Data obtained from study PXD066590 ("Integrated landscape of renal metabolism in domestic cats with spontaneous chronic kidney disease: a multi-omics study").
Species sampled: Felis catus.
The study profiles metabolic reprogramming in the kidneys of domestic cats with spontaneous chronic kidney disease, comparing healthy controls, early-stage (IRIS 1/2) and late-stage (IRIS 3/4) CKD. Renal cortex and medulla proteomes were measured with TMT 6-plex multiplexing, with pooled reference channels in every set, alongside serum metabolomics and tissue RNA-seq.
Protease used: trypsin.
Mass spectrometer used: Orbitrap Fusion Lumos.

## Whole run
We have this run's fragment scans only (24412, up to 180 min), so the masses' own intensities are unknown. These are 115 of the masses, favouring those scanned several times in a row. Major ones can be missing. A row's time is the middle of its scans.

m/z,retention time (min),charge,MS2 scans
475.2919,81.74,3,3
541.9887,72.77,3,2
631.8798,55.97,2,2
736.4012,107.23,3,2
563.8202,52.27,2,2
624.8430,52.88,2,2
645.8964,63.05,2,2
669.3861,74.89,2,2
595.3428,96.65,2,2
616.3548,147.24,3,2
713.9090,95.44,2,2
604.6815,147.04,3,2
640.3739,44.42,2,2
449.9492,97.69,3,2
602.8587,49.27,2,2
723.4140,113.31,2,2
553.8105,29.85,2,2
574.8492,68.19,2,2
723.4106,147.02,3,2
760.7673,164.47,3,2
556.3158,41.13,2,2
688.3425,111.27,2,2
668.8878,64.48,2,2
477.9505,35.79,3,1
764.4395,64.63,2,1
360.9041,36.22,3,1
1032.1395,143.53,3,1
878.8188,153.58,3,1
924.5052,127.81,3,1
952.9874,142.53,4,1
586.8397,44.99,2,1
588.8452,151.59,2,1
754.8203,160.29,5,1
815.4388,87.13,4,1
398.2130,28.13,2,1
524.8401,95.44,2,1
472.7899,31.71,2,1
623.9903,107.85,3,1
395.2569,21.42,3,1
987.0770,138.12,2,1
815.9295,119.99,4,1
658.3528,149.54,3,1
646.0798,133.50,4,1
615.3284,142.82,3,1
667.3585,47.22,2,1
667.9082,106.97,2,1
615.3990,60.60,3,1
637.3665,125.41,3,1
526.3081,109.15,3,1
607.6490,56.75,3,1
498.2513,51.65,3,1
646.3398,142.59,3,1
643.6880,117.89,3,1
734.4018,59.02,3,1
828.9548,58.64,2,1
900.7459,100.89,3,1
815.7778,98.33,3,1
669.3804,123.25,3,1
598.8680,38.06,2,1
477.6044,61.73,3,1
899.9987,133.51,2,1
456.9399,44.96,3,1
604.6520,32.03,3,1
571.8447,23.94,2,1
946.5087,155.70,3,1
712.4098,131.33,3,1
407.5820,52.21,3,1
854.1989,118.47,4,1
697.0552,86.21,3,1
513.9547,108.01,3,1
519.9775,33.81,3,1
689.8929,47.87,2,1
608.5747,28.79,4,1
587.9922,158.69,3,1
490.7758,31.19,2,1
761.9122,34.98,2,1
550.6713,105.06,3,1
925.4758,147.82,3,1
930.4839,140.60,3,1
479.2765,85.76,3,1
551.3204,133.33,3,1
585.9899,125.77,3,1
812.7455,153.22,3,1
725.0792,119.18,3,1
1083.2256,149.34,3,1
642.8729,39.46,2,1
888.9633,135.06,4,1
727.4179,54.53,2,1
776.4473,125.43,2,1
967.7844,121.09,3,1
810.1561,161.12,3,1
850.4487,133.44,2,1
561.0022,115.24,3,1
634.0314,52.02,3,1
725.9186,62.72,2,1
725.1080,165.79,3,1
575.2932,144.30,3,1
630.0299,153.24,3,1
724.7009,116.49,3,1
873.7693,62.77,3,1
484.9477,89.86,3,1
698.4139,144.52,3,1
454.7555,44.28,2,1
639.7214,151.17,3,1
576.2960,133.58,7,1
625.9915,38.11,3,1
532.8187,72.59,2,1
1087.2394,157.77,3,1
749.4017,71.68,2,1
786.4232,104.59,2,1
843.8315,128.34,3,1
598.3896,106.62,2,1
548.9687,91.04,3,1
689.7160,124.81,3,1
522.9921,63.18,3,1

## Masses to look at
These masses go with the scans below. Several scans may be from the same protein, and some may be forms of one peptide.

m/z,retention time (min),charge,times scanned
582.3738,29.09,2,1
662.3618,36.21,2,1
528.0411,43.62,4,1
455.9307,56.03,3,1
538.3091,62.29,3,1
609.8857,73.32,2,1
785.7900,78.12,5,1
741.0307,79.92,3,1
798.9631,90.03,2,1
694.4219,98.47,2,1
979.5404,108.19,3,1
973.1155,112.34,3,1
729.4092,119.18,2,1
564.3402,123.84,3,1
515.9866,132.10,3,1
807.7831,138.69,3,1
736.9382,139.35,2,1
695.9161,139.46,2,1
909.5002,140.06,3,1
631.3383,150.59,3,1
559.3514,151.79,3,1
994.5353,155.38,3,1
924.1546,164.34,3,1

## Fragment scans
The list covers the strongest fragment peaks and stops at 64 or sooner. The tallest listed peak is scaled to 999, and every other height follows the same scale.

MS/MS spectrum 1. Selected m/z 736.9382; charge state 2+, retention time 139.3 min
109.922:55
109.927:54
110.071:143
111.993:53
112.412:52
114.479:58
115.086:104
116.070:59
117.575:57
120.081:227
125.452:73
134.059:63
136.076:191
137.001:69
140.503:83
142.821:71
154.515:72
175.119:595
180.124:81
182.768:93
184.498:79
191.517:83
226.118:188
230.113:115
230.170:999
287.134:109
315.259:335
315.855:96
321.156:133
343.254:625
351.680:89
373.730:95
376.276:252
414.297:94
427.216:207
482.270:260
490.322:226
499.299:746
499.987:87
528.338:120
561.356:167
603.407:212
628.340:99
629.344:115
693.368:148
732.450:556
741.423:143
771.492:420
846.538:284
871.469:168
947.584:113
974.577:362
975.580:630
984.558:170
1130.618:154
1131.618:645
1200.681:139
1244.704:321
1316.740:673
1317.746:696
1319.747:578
Peak identities: 175.119 [y1+ +R], 499.299 [y4+ +PQV], 628.340 [y5+ +E], 741.423 [y6+ +L], 1130.618 [y9+ +FLE], 343.254 [b1+ +(+229.16)-L], 490.322 [b2+ +F], 603.407 [b3+ +L], 732.450 [b4+ +E], 974.577 [b6+ +LE], 482.270 [y4-NH3+], 315.259 [a1+], 120.081 [imm(F)], 230.170 [tag ion]
First choice: (+229.16)-LFLELEPQVR (99%)

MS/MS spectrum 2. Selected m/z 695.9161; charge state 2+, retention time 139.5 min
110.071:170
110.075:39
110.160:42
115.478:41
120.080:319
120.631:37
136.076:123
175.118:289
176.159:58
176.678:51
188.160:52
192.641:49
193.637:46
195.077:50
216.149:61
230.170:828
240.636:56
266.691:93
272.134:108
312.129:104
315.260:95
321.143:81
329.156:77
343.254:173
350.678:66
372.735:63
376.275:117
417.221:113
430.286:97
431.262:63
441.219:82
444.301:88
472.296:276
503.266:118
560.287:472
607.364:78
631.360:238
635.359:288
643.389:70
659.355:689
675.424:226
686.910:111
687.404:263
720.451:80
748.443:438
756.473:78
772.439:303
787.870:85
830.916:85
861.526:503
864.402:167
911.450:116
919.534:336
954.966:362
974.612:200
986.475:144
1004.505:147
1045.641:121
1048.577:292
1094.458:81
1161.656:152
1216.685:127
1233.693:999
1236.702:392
Peak identities: 175.118 [y1+ +R], 417.221 [y4+ +AGN], 643.389 [y6+ +LL], 756.473 [y7+ +L], 919.534 [y8+ +Y], 1048.577 [y9+ +E], 343.254 [b1+ +(+229.16)-L], 472.296 [b2+ +E], 635.359 [b3+ +Y], 748.443 [b4+ +L], 861.526 [b5+ +L], 974.612 [b6+ +L], 1045.641 [b7+ +A], 272.134 [y2-NH3+], 329.156 [y3-NH3+], 315.260 [a1+], 444.301 [a2+], 607.364 [a3+], 720.451 [a4+], 686.910 [precursor-H2O++], 687.404 [precursor-NH3++], 136.076 [imm(Y)], 230.170 [tag ion]
First choice: (+229.16)-LEYLLLAGNR (99%)

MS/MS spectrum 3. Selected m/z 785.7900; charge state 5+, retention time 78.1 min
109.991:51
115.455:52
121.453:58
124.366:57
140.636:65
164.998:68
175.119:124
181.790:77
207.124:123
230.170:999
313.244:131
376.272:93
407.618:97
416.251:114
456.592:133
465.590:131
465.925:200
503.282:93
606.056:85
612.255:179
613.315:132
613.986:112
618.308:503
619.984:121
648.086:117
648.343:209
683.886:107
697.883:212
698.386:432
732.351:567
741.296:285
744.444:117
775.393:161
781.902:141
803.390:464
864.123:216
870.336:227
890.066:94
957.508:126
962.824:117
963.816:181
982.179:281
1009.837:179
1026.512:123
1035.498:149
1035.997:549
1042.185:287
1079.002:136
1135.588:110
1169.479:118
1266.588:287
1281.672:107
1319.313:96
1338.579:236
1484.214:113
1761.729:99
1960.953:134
Peak identities: 175.119 [y1+ +R], 612.255 [y4+ +NYC(+57.02)], 741.296 [y5+ +E], 870.336 [y6+ +E], 1169.479 [y9+ +EGL], 1035.498 [y15++], 1079.002 [y16++ +S], 416.251 [b1+ +(+229.16)-W], 503.282 [b2+ +S], 618.308 [b3+ +D], 732.351 [b4+ +N], 803.390 [b5+ +A], 697.883 [b8++ +PHK(+229.16)], 465.590 [b8+++], 775.393 [a5+], 230.170 [tag ion], 465.925 [b8+++ isotope]
First choice: (+229.16)-WSDNAPHK(+229.16)PNYSPDK(+229.16)YPAEGLEENYC(+57.02)R (99%)

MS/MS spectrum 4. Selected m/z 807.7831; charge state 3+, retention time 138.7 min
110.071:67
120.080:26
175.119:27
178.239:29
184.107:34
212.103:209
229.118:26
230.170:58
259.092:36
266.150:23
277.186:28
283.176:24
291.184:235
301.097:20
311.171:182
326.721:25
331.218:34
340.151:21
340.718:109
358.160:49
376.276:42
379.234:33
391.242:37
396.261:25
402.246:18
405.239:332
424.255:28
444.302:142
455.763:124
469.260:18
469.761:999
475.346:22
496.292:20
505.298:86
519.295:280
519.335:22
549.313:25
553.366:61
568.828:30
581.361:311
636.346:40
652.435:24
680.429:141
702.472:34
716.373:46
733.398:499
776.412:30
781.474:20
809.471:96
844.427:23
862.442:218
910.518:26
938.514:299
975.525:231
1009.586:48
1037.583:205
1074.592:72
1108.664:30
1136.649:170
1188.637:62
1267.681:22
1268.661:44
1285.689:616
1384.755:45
Peak identities: 175.119 [y1+ +R], 402.246 [y4+ +GLG], 549.313 [y5+ +F], 636.346 [y6+ +S], 733.398 [y7+ +P], 862.442 [y8+ +E], 975.525 [y9+ +I], 1074.592 [y10+ +V], 1188.637 [y11+ +N], 1285.689 [y12+ +P], 1384.755 [y13+ +V], 331.218 [b1+ +(+229.16)-T], 444.302 [b2+ +L], 581.361 [b3+ +H], 291.184 [b3++], 680.429 [b4+ +V], 340.718 [b4++], 809.471 [b5+ +E], 405.239 [b5++], 938.514 [b6+ +E], 469.761 [b6++], 1037.583 [b7+ +V], 519.295 [b7++], 1136.649 [b8+ +V], 568.828 [b8++], 716.373 [y7-NH3+], 844.427 [y8-H2O+], 1267.681 [y12-H2O+], 1268.661 [y12-NH3+], 553.366 [a3+], 652.435 [a4+], 781.474 [a5+], 910.518 [a6+], 1009.586 [a7+], 184.107 [int(PN-CO)], 212.103 [int(PN)], 229.118 [int(VE)], 259.092 [int(EE)], 311.171 [int(VPN)], 340.151 [int(VEE-H2O)], 358.160 [int(VEE)], 424.255 [int(PNVI)], 110.071 [imm(H)], 120.080 [imm(F)], 230.170 [tag ion]
First choice: (+229.16)-TLHVEEVVPNVIEPSFGLGR (99%)

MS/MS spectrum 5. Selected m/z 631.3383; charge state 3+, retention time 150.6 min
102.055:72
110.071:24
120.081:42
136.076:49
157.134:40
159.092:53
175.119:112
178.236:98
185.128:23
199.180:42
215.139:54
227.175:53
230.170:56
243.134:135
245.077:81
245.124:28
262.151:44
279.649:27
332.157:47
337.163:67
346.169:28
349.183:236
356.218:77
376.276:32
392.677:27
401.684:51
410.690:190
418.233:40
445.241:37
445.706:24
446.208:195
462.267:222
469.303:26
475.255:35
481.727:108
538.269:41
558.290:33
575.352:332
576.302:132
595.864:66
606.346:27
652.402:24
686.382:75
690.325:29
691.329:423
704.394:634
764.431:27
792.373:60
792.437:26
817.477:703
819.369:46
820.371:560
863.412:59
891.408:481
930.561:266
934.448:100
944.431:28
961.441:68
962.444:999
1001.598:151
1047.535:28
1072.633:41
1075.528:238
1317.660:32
Peak identities: 175.119 [y1+ +R], 262.151 [y2+ +S], 349.183 [y3+ +S], 462.267 [y4+ +L], 575.352 [y5+ +I], 704.394 [y6+ +E], 817.477 [y7+ +I], 930.561 [y8+ +I], 1001.598 [y9+ +A], 1072.633 [y10+ +A], 418.233 [b2+ +(+229.16)-GM], 475.255 [b3+ +G], 576.302 [b4+ +T], 691.329 [b5+ +D], 820.371 [b6+ +E], 891.408 [b7+ +A], 962.444 [b8+ +A], 1075.528 [b9+ +I], 1317.660 [b11+ +IE], 245.124 [y2-NH3+], 332.157 [y3-NH3+], 445.241 [y4-NH3+], 686.382 [y6-H2O+], 558.290 [b4-H2O+], 944.431 [b8-H2O+], 792.373 [a6+], 863.412 [a7+], 934.448 [a8+], 1047.535 [a9+], 157.134 [int(AI-CO)], 185.128 [int(AI)], 199.180 [int(II-CO)], 215.139 [int(IE-CO)], 227.175 [int(II)], 243.134 [int(IE)], 245.077 [int(DE)], 356.218 [int(IIE)], 469.303 [int(IIEI)], 102.055 [imm(E)], 230.170 [tag ion]
First choice: (+229.16)-GMGTDEAAIIEILSSR (99%)

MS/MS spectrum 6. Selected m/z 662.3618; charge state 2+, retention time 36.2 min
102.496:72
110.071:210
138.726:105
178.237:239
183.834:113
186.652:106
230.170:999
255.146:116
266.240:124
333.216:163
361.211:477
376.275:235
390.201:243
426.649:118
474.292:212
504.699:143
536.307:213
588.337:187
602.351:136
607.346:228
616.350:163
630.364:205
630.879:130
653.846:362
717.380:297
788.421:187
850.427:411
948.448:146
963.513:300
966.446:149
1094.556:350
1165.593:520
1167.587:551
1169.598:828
Peak identities: 376.275 [y1+ +K(+229.16)], 536.307 [y2+ +C(+57.02)], 607.346 [y3+ +A], 850.427 [y5+ +NE], 963.513 [y6+ +L], 361.211 [b1+ +(+229.16)-M], 474.292 [b2+ +L], 588.337 [b3+ +N], 717.380 [b4+ +E], 788.421 [b5+ +A], 948.448 [b6+ +C(+57.02)], 333.216 [a1+], 653.846 [precursor-NH3++], 230.170 [tag ion]
First choice: (+229.16)-MLNEAC(+57.02)K(+229.16) (99%)

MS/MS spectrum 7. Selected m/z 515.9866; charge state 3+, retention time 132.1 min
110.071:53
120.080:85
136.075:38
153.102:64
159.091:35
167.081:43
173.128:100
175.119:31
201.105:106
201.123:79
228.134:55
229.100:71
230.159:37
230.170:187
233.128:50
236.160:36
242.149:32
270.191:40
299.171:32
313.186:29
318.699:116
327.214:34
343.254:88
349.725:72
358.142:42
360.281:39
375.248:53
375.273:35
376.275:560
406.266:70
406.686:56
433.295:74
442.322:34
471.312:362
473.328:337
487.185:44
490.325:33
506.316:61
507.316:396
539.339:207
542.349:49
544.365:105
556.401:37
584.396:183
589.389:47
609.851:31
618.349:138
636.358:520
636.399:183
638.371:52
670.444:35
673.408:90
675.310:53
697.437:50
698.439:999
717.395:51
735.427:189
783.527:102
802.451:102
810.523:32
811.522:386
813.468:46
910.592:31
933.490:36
Peak identities: 376.275 [y1+ +K(+229.16)], 507.316 [y2+ +M], 636.358 [y3+ +E], 735.427 [y4+ +V], 343.254 [b1+ +(+229.16)-L], 471.312 [b2+ +Q], 584.396 [b3+ +L], 698.439 [b4+ +N], 811.522 [b5+ +L], 910.592 [b6+ +V], 618.349 [y3-H2O+], 556.401 [a3+], 670.444 [a4+], 783.527 [a5+], 228.134 [int(LN)], 242.149 [int(QL)], 230.170 [tag ion]
First choice: (+229.16)-LQLNLVEMK(+229.16) (99%)

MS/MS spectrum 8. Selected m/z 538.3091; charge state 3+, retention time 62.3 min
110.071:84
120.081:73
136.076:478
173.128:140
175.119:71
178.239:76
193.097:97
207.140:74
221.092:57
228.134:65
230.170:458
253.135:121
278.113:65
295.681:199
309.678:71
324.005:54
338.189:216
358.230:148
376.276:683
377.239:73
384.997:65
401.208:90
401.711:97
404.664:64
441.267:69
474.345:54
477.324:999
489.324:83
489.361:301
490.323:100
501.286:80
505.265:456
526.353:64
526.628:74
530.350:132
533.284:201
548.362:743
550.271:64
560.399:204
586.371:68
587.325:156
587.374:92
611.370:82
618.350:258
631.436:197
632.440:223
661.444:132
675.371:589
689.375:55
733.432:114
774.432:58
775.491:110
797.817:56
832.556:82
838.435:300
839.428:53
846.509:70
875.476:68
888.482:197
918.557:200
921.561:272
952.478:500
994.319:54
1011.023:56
Peak identities: 376.276 [y1+ +K(+229.16)], 477.324 [y2+ +T], 548.362 [y3+ +A], 661.444 [y4+ +L], 775.491 [y5+ +N], 358.230 [b1+ +(+229.16)-Q], 505.265 [b2+ +M(+15.99)], 618.350 [b3+ +I], 675.371 [b4+ +G], 838.435 [b5+ +Y], 952.478 [b6+ +N], 530.350 [y3-H2O+], 441.267 [b2-CH4SO+], 611.370 [b4-CH4SO+], 774.432 [b5-CH4SO+], 888.482 [b6-CH4SO+], 193.097 [int(GY-CO)], 221.092 [int(GY)], 228.134 [int(NL)], 278.113 [int(YN)], 136.076 [imm(Y)], 230.170 [tag ion]
First choice: (+229.16)-QM(+15.99)IGYNLATK(+229.16) (99%)

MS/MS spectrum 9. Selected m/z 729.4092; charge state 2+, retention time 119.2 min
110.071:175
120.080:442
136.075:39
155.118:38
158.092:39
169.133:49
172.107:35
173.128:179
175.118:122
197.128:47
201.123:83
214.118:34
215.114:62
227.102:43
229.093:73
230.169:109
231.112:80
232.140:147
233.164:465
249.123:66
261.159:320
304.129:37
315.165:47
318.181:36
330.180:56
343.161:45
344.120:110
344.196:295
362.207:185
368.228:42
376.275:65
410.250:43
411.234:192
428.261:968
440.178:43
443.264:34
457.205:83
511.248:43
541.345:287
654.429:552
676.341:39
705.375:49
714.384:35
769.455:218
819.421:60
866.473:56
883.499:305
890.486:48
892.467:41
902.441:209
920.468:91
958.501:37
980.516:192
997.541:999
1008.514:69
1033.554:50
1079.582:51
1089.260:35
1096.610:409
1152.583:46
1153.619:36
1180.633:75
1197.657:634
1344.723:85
Peak identities: nothing assigned
First choice: not identified

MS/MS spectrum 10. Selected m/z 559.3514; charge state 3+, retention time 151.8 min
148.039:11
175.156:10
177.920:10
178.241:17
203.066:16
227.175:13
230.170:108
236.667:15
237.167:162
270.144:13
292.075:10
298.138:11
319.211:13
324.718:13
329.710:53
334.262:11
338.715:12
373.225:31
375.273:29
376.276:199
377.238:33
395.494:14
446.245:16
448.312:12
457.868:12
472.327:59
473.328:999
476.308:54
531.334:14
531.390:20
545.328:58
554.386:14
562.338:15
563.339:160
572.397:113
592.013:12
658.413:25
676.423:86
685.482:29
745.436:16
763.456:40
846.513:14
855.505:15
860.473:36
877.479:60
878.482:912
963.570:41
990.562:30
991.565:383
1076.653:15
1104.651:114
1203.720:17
Peak identities: 376.276 [y1+ +K(+229.16)], 473.328 [y2+ +P], 237.167 [y2++], 572.397 [y3+ +V], 685.482 [y4+ +L], 377.238 [b1+ +(+229.16)-F], 476.308 [b2+ +V], 563.339 [b3+ +S], 676.423 [b4+ +I], 763.456 [b5+ +S], 878.482 [b6+ +D], 991.565 [b7+ +L], 1104.651 [b8+ +L], 1203.720 [b9+ +V], 554.386 [y3-H2O+], 545.328 [b3-H2O+], 658.413 [b4-H2O+], 860.473 [b6-H2O+], 448.312 [a2+], 963.570 [a7+], 1076.653 [a8+], 203.066 [int(SD)], 227.175 [int(LL)], 230.170 [tag ion]
First choice: (+229.16)-FVSISDLLVPK(+229.16) (99%)

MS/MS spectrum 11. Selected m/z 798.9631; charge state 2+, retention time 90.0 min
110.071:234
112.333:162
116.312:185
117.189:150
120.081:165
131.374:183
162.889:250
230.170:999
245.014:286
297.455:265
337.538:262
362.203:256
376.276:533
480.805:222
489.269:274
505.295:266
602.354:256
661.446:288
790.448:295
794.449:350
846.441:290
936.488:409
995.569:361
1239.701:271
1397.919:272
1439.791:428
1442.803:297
Compared with scan 8, the neutral mass is about 15.99 Da lighter. Recurring here: scan 8's y1+ and y4+. Moved by the same mass: scan 8's b2+ to 489.269, b3+ to 602.354, b6+ to 936.488.
Peak identities: 376.276 [y1+ +K(+229.16)], 661.446 [y4+ +LAT], 995.569 [y7+ +GYN], 1239.701 [y9+ +MI], 489.269 [b2+ +(+229.16)-QM], 602.354 [b3+ +I], 936.488 [b6+ +GYN], 790.448 [precursor-NH3++], 230.170 [tag ion]
First choice: (+229.16)-QMIGYNLATK(+229.16) (99%)

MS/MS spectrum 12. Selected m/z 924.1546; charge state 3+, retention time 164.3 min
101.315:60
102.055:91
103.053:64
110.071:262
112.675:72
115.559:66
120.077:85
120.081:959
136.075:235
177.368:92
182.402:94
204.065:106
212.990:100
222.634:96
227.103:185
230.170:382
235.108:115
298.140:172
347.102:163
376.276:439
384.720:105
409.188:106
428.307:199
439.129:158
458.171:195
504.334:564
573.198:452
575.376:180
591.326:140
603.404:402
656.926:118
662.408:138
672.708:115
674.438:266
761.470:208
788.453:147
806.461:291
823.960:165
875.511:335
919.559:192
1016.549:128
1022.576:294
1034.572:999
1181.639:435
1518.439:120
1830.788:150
Peak identities: 376.276 [y1+ +K(+229.16)], 504.334 [y2+ +Q], 603.404 [y3+ +V], 674.438 [y4+ +A], 761.470 [y5+ +S], 875.511 [y6+ +N], 1022.576 [y7+ +F], 428.307 [b2+ +(+229.16)-VV], 575.376 [b3+ +F], 662.408 [b4+ +S], 806.461 [b6+ +GS], 1034.572 [b8+ +LD], 1181.639 [b9+ +F], 788.453 [b6-H2O+], 235.108 [int(FS)], 409.188 [int(FFN)], 120.081 [imm(F)], 230.170 [tag ion]
First choice: (+229.16)-VVFSGSLDFFSDAFFNSAVQK(+229.16) (99%)

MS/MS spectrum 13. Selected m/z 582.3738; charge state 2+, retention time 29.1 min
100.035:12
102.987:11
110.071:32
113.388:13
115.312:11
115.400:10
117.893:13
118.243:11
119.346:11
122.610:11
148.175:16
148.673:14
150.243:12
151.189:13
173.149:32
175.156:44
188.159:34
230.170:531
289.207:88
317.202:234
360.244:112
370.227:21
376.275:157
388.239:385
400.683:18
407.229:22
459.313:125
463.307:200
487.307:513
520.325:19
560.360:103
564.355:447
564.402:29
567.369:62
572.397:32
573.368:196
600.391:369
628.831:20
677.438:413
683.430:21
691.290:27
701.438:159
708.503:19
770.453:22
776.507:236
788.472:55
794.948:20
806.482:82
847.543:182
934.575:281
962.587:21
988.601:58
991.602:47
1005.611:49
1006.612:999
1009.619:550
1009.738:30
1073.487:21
Peak identities: 376.275 [y1+ +K(+229.16)], 463.307 [y2+ +S], 564.355 [y3+ +T], 677.438 [y4+ +I], 776.507 [y5+ +V], 847.543 [y6+ +A], 317.202 [b1+ +(+229.16)-S], 388.239 [b2+ +A], 487.307 [b3+ +V], 600.391 [b4+ +I], 701.438 [b5+ +T], 788.472 [b6+ +S], 370.227 [b2-H2O+], 683.430 [b5-H2O+], 770.453 [b6-H2O+], 289.207 [a1+], 360.244 [a2+], 459.313 [a3+], 572.397 [a4+], 573.368 [precursor-H2O++], 230.170 [tag ion]
First choice: (+229.16)-SAVITSK(+229.16) (99%)

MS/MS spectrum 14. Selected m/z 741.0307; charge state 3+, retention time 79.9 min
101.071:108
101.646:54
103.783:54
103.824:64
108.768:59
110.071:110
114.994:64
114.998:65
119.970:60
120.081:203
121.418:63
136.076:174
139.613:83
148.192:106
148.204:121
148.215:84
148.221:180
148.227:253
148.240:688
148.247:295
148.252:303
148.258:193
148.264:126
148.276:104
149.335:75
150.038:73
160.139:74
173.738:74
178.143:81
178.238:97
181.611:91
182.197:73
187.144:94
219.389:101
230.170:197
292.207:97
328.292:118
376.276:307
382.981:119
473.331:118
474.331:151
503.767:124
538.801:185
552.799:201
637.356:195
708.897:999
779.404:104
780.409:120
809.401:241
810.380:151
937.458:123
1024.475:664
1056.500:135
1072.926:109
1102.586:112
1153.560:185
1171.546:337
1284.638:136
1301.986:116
Peak identities: 376.276 [y1+ +K(+229.16)], 637.356 [y3+ +C(+57.02)T], 809.401 [y5+ +GD], 937.458 [y6+ +Q], 810.380 [b6+], 1024.475 [b8+ +VD], 1171.546 [b9+ +F], 1284.638 [b10+ +L], 101.071 [imm(Q)], 120.081 [imm(F)], 136.076 [imm(Y)], 230.170 [tag ion]
First choice: YYRPTEVDFLQGDC(+57.02)TK(+229.16) (90%)

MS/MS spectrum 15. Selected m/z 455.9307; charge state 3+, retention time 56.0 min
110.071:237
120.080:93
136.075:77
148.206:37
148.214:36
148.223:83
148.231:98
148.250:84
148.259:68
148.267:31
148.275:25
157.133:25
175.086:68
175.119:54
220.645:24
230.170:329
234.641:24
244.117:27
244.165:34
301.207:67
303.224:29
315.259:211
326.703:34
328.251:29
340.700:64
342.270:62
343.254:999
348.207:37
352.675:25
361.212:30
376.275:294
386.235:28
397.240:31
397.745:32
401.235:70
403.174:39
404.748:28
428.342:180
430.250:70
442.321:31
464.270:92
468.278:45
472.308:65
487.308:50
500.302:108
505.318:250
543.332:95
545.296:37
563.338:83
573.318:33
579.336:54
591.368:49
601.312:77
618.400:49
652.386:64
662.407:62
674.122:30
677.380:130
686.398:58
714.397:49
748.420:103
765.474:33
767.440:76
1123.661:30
Peak identities: 376.275 [y1+ +K(+229.16)], 505.318 [y2+ +E], 652.386 [y3+ +F], 765.474 [y4+ +L], 403.174 [b3+ +MRD], 601.312 [b5+ +VV], 714.397 [b6+ +L], 487.308 [y2-H2O+], 573.318 [a5+], 686.398 [a6+], 120.080 [imm(F)], 230.170 [tag ion]
First choice: MRDVVLFEK(+229.16) (99%)

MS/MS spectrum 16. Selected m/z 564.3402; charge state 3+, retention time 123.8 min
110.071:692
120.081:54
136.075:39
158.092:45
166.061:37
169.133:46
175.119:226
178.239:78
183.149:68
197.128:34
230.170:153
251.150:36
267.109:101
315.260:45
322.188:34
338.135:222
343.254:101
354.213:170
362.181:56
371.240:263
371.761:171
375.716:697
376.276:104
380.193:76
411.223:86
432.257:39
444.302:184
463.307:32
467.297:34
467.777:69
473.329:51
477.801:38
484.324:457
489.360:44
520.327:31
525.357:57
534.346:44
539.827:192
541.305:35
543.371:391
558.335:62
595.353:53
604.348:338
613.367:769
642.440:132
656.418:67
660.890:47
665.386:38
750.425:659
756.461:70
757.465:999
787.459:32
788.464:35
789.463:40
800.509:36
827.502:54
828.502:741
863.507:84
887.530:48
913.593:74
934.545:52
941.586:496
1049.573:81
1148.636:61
Peak identities: 175.119 [y1+ +R], 371.240 [y3+ +PV], 484.324 [y4+ +I], 613.367 [y5+ +E], 750.425 [y6+ +H], 375.716 [y6++], 863.507 [y7+ +L], 432.257 [y7++], 934.545 [y8+ +A], 467.777 [y8++], 1049.573 [y9+ +D], 1148.636 [y10+ +V], 343.254 [b1+ +(+229.16)-I], 444.302 [b2+ +T], 543.371 [b3+ +V], 642.440 [b4+ +V], 757.465 [b5+ +D], 828.502 [b6+ +A], 941.586 [b7+ +L], 539.827 [b8++ +H], 604.348 [b9++ +E], 660.890 [b10++ +I], 158.092 [y1-NH3+], 354.213 [y3-NH3+], 467.297 [y4-NH3+], 595.353 [y5-H2O+], 525.357 [b3-H2O+], 315.260 [a1+], 800.509 [a6+], 913.593 [a7+], 558.335 [precursor-H2O+++], 169.133 [int(PV-CO)], 197.128 [int(PV)], 251.150 [int(LH)], 267.109 [int(HE)], 322.188 [int(ALH)], 362.181 [int(LHE-H2O)], 380.193 [int(LHE)], 110.071 [imm(H)], 230.170 [tag ion]
First choice: (+229.16)-ITVVDALHEIPVR (99%)

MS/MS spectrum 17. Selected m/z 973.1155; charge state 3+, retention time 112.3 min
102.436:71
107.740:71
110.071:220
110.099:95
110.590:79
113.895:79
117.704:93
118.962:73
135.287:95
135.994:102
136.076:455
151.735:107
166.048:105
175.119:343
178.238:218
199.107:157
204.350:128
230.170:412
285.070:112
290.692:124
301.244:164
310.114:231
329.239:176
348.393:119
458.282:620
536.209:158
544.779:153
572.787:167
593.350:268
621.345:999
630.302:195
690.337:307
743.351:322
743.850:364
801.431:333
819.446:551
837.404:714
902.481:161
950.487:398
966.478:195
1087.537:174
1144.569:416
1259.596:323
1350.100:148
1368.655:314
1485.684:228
Peak identities: nothing assigned
First choice: no confident match

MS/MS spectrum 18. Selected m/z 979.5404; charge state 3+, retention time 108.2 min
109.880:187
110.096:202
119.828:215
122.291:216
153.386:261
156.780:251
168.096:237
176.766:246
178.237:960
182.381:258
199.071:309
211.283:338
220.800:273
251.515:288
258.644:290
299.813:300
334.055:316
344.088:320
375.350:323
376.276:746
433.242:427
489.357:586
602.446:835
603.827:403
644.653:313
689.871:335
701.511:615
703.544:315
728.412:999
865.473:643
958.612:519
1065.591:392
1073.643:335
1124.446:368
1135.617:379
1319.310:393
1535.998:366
Peak identities: 376.276 [y1+ +K(+229.16)], 489.357 [y2+ +L], 602.446 [y3+ +L], 701.511 [y4+ +V], 958.612 [y6+ +QE], 1073.643 [y7+ +D], 728.412 [b4+], 865.473 [b5+ +H], 433.242 [b5++], 1065.591 [b7+ +LS]
First choice: (+229.16)-LQEQHLSSPQASQSLDQEVLLK(+229.16) (90%)

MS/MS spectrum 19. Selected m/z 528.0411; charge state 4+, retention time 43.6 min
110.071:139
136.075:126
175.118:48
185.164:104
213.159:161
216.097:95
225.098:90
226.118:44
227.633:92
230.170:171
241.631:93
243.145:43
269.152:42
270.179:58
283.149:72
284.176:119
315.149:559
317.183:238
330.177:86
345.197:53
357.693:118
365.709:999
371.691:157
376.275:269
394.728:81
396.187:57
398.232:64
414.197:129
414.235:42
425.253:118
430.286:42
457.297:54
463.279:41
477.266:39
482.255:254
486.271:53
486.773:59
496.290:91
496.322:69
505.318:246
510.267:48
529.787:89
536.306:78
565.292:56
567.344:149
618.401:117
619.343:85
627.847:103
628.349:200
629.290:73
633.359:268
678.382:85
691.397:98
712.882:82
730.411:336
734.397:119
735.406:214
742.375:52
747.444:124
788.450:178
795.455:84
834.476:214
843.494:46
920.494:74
Peak identities: 376.275 [y1+ +K(+229.16)], 505.318 [y2+ +E], 618.401 [y3+ +L], 747.444 [y4+ +E], 834.476 [y5+ +S], 486.271 [y6++ +H], 529.787 [y7++ +S], 627.847 [y9++ +PV], 345.197 [b1+ +(+229.16)-D], 482.255 [b2+ +H], 241.631 [b2++], 629.290 [b3+ +M(+15.99)], 315.149 [b3++], 742.375 [b4+ +L], 371.691 [b4++], 730.411 [y4-NH3+], 365.709 [y4-NH3++], 477.266 [y6-H2O++], 565.292 [b3-CH4SO+], 225.098 [int(SH)], 110.071 [imm(H)], 230.170 [tag ion], 486.773 [y6++ isotope]
First choice: (+229.16)-DHM(+15.99)LIPVSHSELEK(+229.16) (99%)

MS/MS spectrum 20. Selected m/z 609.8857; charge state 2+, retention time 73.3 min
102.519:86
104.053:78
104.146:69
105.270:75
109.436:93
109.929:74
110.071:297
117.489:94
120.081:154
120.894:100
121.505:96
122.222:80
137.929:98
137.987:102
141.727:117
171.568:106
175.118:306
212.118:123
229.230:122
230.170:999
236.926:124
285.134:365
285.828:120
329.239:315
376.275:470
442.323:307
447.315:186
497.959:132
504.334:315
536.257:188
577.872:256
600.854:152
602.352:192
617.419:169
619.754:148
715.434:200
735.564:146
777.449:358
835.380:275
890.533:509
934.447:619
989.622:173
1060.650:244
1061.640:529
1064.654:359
Peak identities: 376.275 [y1+ +K(+229.16)], 447.315 [y2+ +A], 504.334 [y3+ +G], 617.419 [y4+ +L], 777.449 [y5+ +C(+57.02)], 890.533 [y6+ +I], 329.239 [b1+ +(+229.16)-V], 442.323 [b2+ +I], 602.352 [b3+ +C(+57.02)], 715.434 [b4+ +L], 230.170 [tag ion]
First choice: (+229.16)-VIC(+57.02)LGAK(+229.16) (99%)

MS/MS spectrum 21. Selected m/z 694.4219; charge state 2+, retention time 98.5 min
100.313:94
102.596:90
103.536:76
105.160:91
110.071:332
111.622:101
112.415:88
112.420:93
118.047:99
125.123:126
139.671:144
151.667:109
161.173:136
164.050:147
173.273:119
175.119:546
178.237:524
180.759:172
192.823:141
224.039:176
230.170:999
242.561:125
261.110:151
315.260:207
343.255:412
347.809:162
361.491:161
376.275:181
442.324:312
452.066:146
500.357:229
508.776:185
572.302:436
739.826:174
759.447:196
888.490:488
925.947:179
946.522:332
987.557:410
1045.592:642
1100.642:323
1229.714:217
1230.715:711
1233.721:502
Peak identities: 175.119 [y1+ +R], 500.357 [y4+ +VIL], 946.522 [y8+], 1045.592 [y9+ +V], 343.255 [b1+ +(+229.16)-I], 442.324 [b2+ +V], 759.447 [b5+ +TSE], 888.490 [b6+ +E], 987.557 [b7+ +V], 1100.642 [b8+ +I], 315.260 [a1+], 230.170 [tag ion]
First choice: (+229.16)-IVTSEEVILR (99%)

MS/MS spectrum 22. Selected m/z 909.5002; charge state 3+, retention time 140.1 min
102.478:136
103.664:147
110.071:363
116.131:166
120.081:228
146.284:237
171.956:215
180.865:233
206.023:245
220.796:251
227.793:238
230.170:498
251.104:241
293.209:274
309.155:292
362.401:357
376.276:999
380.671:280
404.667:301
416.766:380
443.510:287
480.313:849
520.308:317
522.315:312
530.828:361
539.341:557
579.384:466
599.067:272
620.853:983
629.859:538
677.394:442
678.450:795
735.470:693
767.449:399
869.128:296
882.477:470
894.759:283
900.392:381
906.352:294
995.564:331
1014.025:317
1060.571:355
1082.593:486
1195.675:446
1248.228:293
Peak identities: 376.276 [y1+ +K(+229.16)], 539.341 [y2+ +Y], 767.449 [y4+ +DL], 882.477 [y5+ +D], 995.564 [y6+ +L], 1082.593 [y7+ +S], 1195.675 [y8+ +L], 480.313 [b2+ +(+229.16)-LH], 579.384 [b3+ +V], 678.450 [b4+ +V], 735.470 [b5+ +G], 416.766 [b6++ +P], 522.315 [b9++ +PGG], 629.859 [b11++ +QS], 620.853 [b11-H2O++], 677.394 [b12-H2O++], 309.155 [int(GPPG)], 110.071 [imm(H)], 230.170 [tag ion]
First choice: (+229.16)-LHVVGPPGGQSLC(+57.02)LSLDDLYK(+229.16) (99%)

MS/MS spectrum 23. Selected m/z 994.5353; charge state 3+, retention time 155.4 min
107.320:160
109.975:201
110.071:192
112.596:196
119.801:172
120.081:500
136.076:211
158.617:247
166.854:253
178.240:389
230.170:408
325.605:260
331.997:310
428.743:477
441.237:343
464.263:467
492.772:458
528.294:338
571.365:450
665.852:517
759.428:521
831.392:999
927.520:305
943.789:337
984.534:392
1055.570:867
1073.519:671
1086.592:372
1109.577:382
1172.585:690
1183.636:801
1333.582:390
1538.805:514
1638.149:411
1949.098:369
Peak identities: 831.392 [y7+], 1073.519 [y9+ +EI], 1172.585 [y10+ +V], 1538.805 [y14+], 571.365 [b3+ +(+229.16)-LVE], 759.428 [b5+ +MG], 927.520 [b7+ +PA], 984.534 [b8+ +G], 1055.570 [b9+ +A], 1183.636 [b10+ +Q], 110.071 [imm(H)], 120.081 [imm(F)], 230.170 [tag ion]
First choice: (+229.16)-LVEMGPAGAQFLGPVIVEIPHFGSMR (90%)

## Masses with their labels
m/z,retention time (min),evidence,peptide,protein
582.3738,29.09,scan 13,(+229.16)-SAVITSK(+229.16),PLG
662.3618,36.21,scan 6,(+229.16)-MLNEAC(+57.02)K(+229.16),ANXA13
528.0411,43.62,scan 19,(+229.16)-DHM(+15.99)LIPVSHSELEK(+229.16),DDAH1
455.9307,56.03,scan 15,MRDVVLFEK(+229.16),PLG
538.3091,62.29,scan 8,(+229.16)-QM(+15.99)IGYNLATK(+229.16),SUCLG2
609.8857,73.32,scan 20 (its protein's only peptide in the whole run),(+229.16)-VIC(+57.02)LGAK(+229.16),GGCT (rests on one peptide)
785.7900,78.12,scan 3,(+229.16)-WSDNAPHK(+229.16)PNYSPDK(+229.16)YPAEGLEENYC(+57.02)R,PLG
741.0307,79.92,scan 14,YYRPTEVDFLQGDC(+57.02)TK(+229.16),GMDS
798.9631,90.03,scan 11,(+229.16)-QMIGYNLATK(+229.16),SUCLG2
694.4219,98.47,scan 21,(+229.16)-IVTSEEVILR,NPTN
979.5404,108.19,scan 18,(+229.16)-LQEQHLSSPQASQSLDQEVLLK(+229.16),BCL2L13
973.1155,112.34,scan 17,unknown,-
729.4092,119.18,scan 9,unknown,-
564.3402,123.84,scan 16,(+229.16)-ITVVDALHEIPVR,IGFBP7
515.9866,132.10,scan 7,(+229.16)-LQLNLVEMK(+229.16),DDAH1
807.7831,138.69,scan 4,(+229.16)-TLHVEEVVPNVIEPSFGLGR,Glycine--tRNA ligase (A0ABI7YAH7)
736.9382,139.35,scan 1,(+229.16)-LFLELEPQVR,GPS1
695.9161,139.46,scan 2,(+229.16)-LEYLLLAGNR,IGFALS
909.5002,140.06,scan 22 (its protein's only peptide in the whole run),(+229.16)-LHVVGPPGGQSLC(+57.02)LSLDDLYK(+229.16),SUOX (rests on one peptide)
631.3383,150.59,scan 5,(+229.16)-GMGTDEAAIIEILSSR,ANXA13
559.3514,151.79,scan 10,(+229.16)-FVSISDLLVPK(+229.16),GDI2
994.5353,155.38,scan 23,(+229.16)-LVEMGPAGAQFLGPVIVEIPHFGSMR,ANK3
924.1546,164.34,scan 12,(+229.16)-VVFSGSLDFFSDAFFNSAVQK(+229.16),DDOST

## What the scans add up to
- Scans 3, 13 and 15: 3 peptides of Plasminogen (PLG, A0ABI7ZLQ3). These scans cover residues 88-96, 127-153 and 676-682 of its 812 residues.
- Scans 5 and 6: 2 peptides of Annexin (ANXA13, A0ABI7YC11). These scans cover residues 63-85 of its 357 residues.
- Scans 7 and 19: 2 peptides of Dimethylargininase (DDAH1, A0ABI7YPM5). These scans cover residues 112-120 and 254-267 of its 374 residues.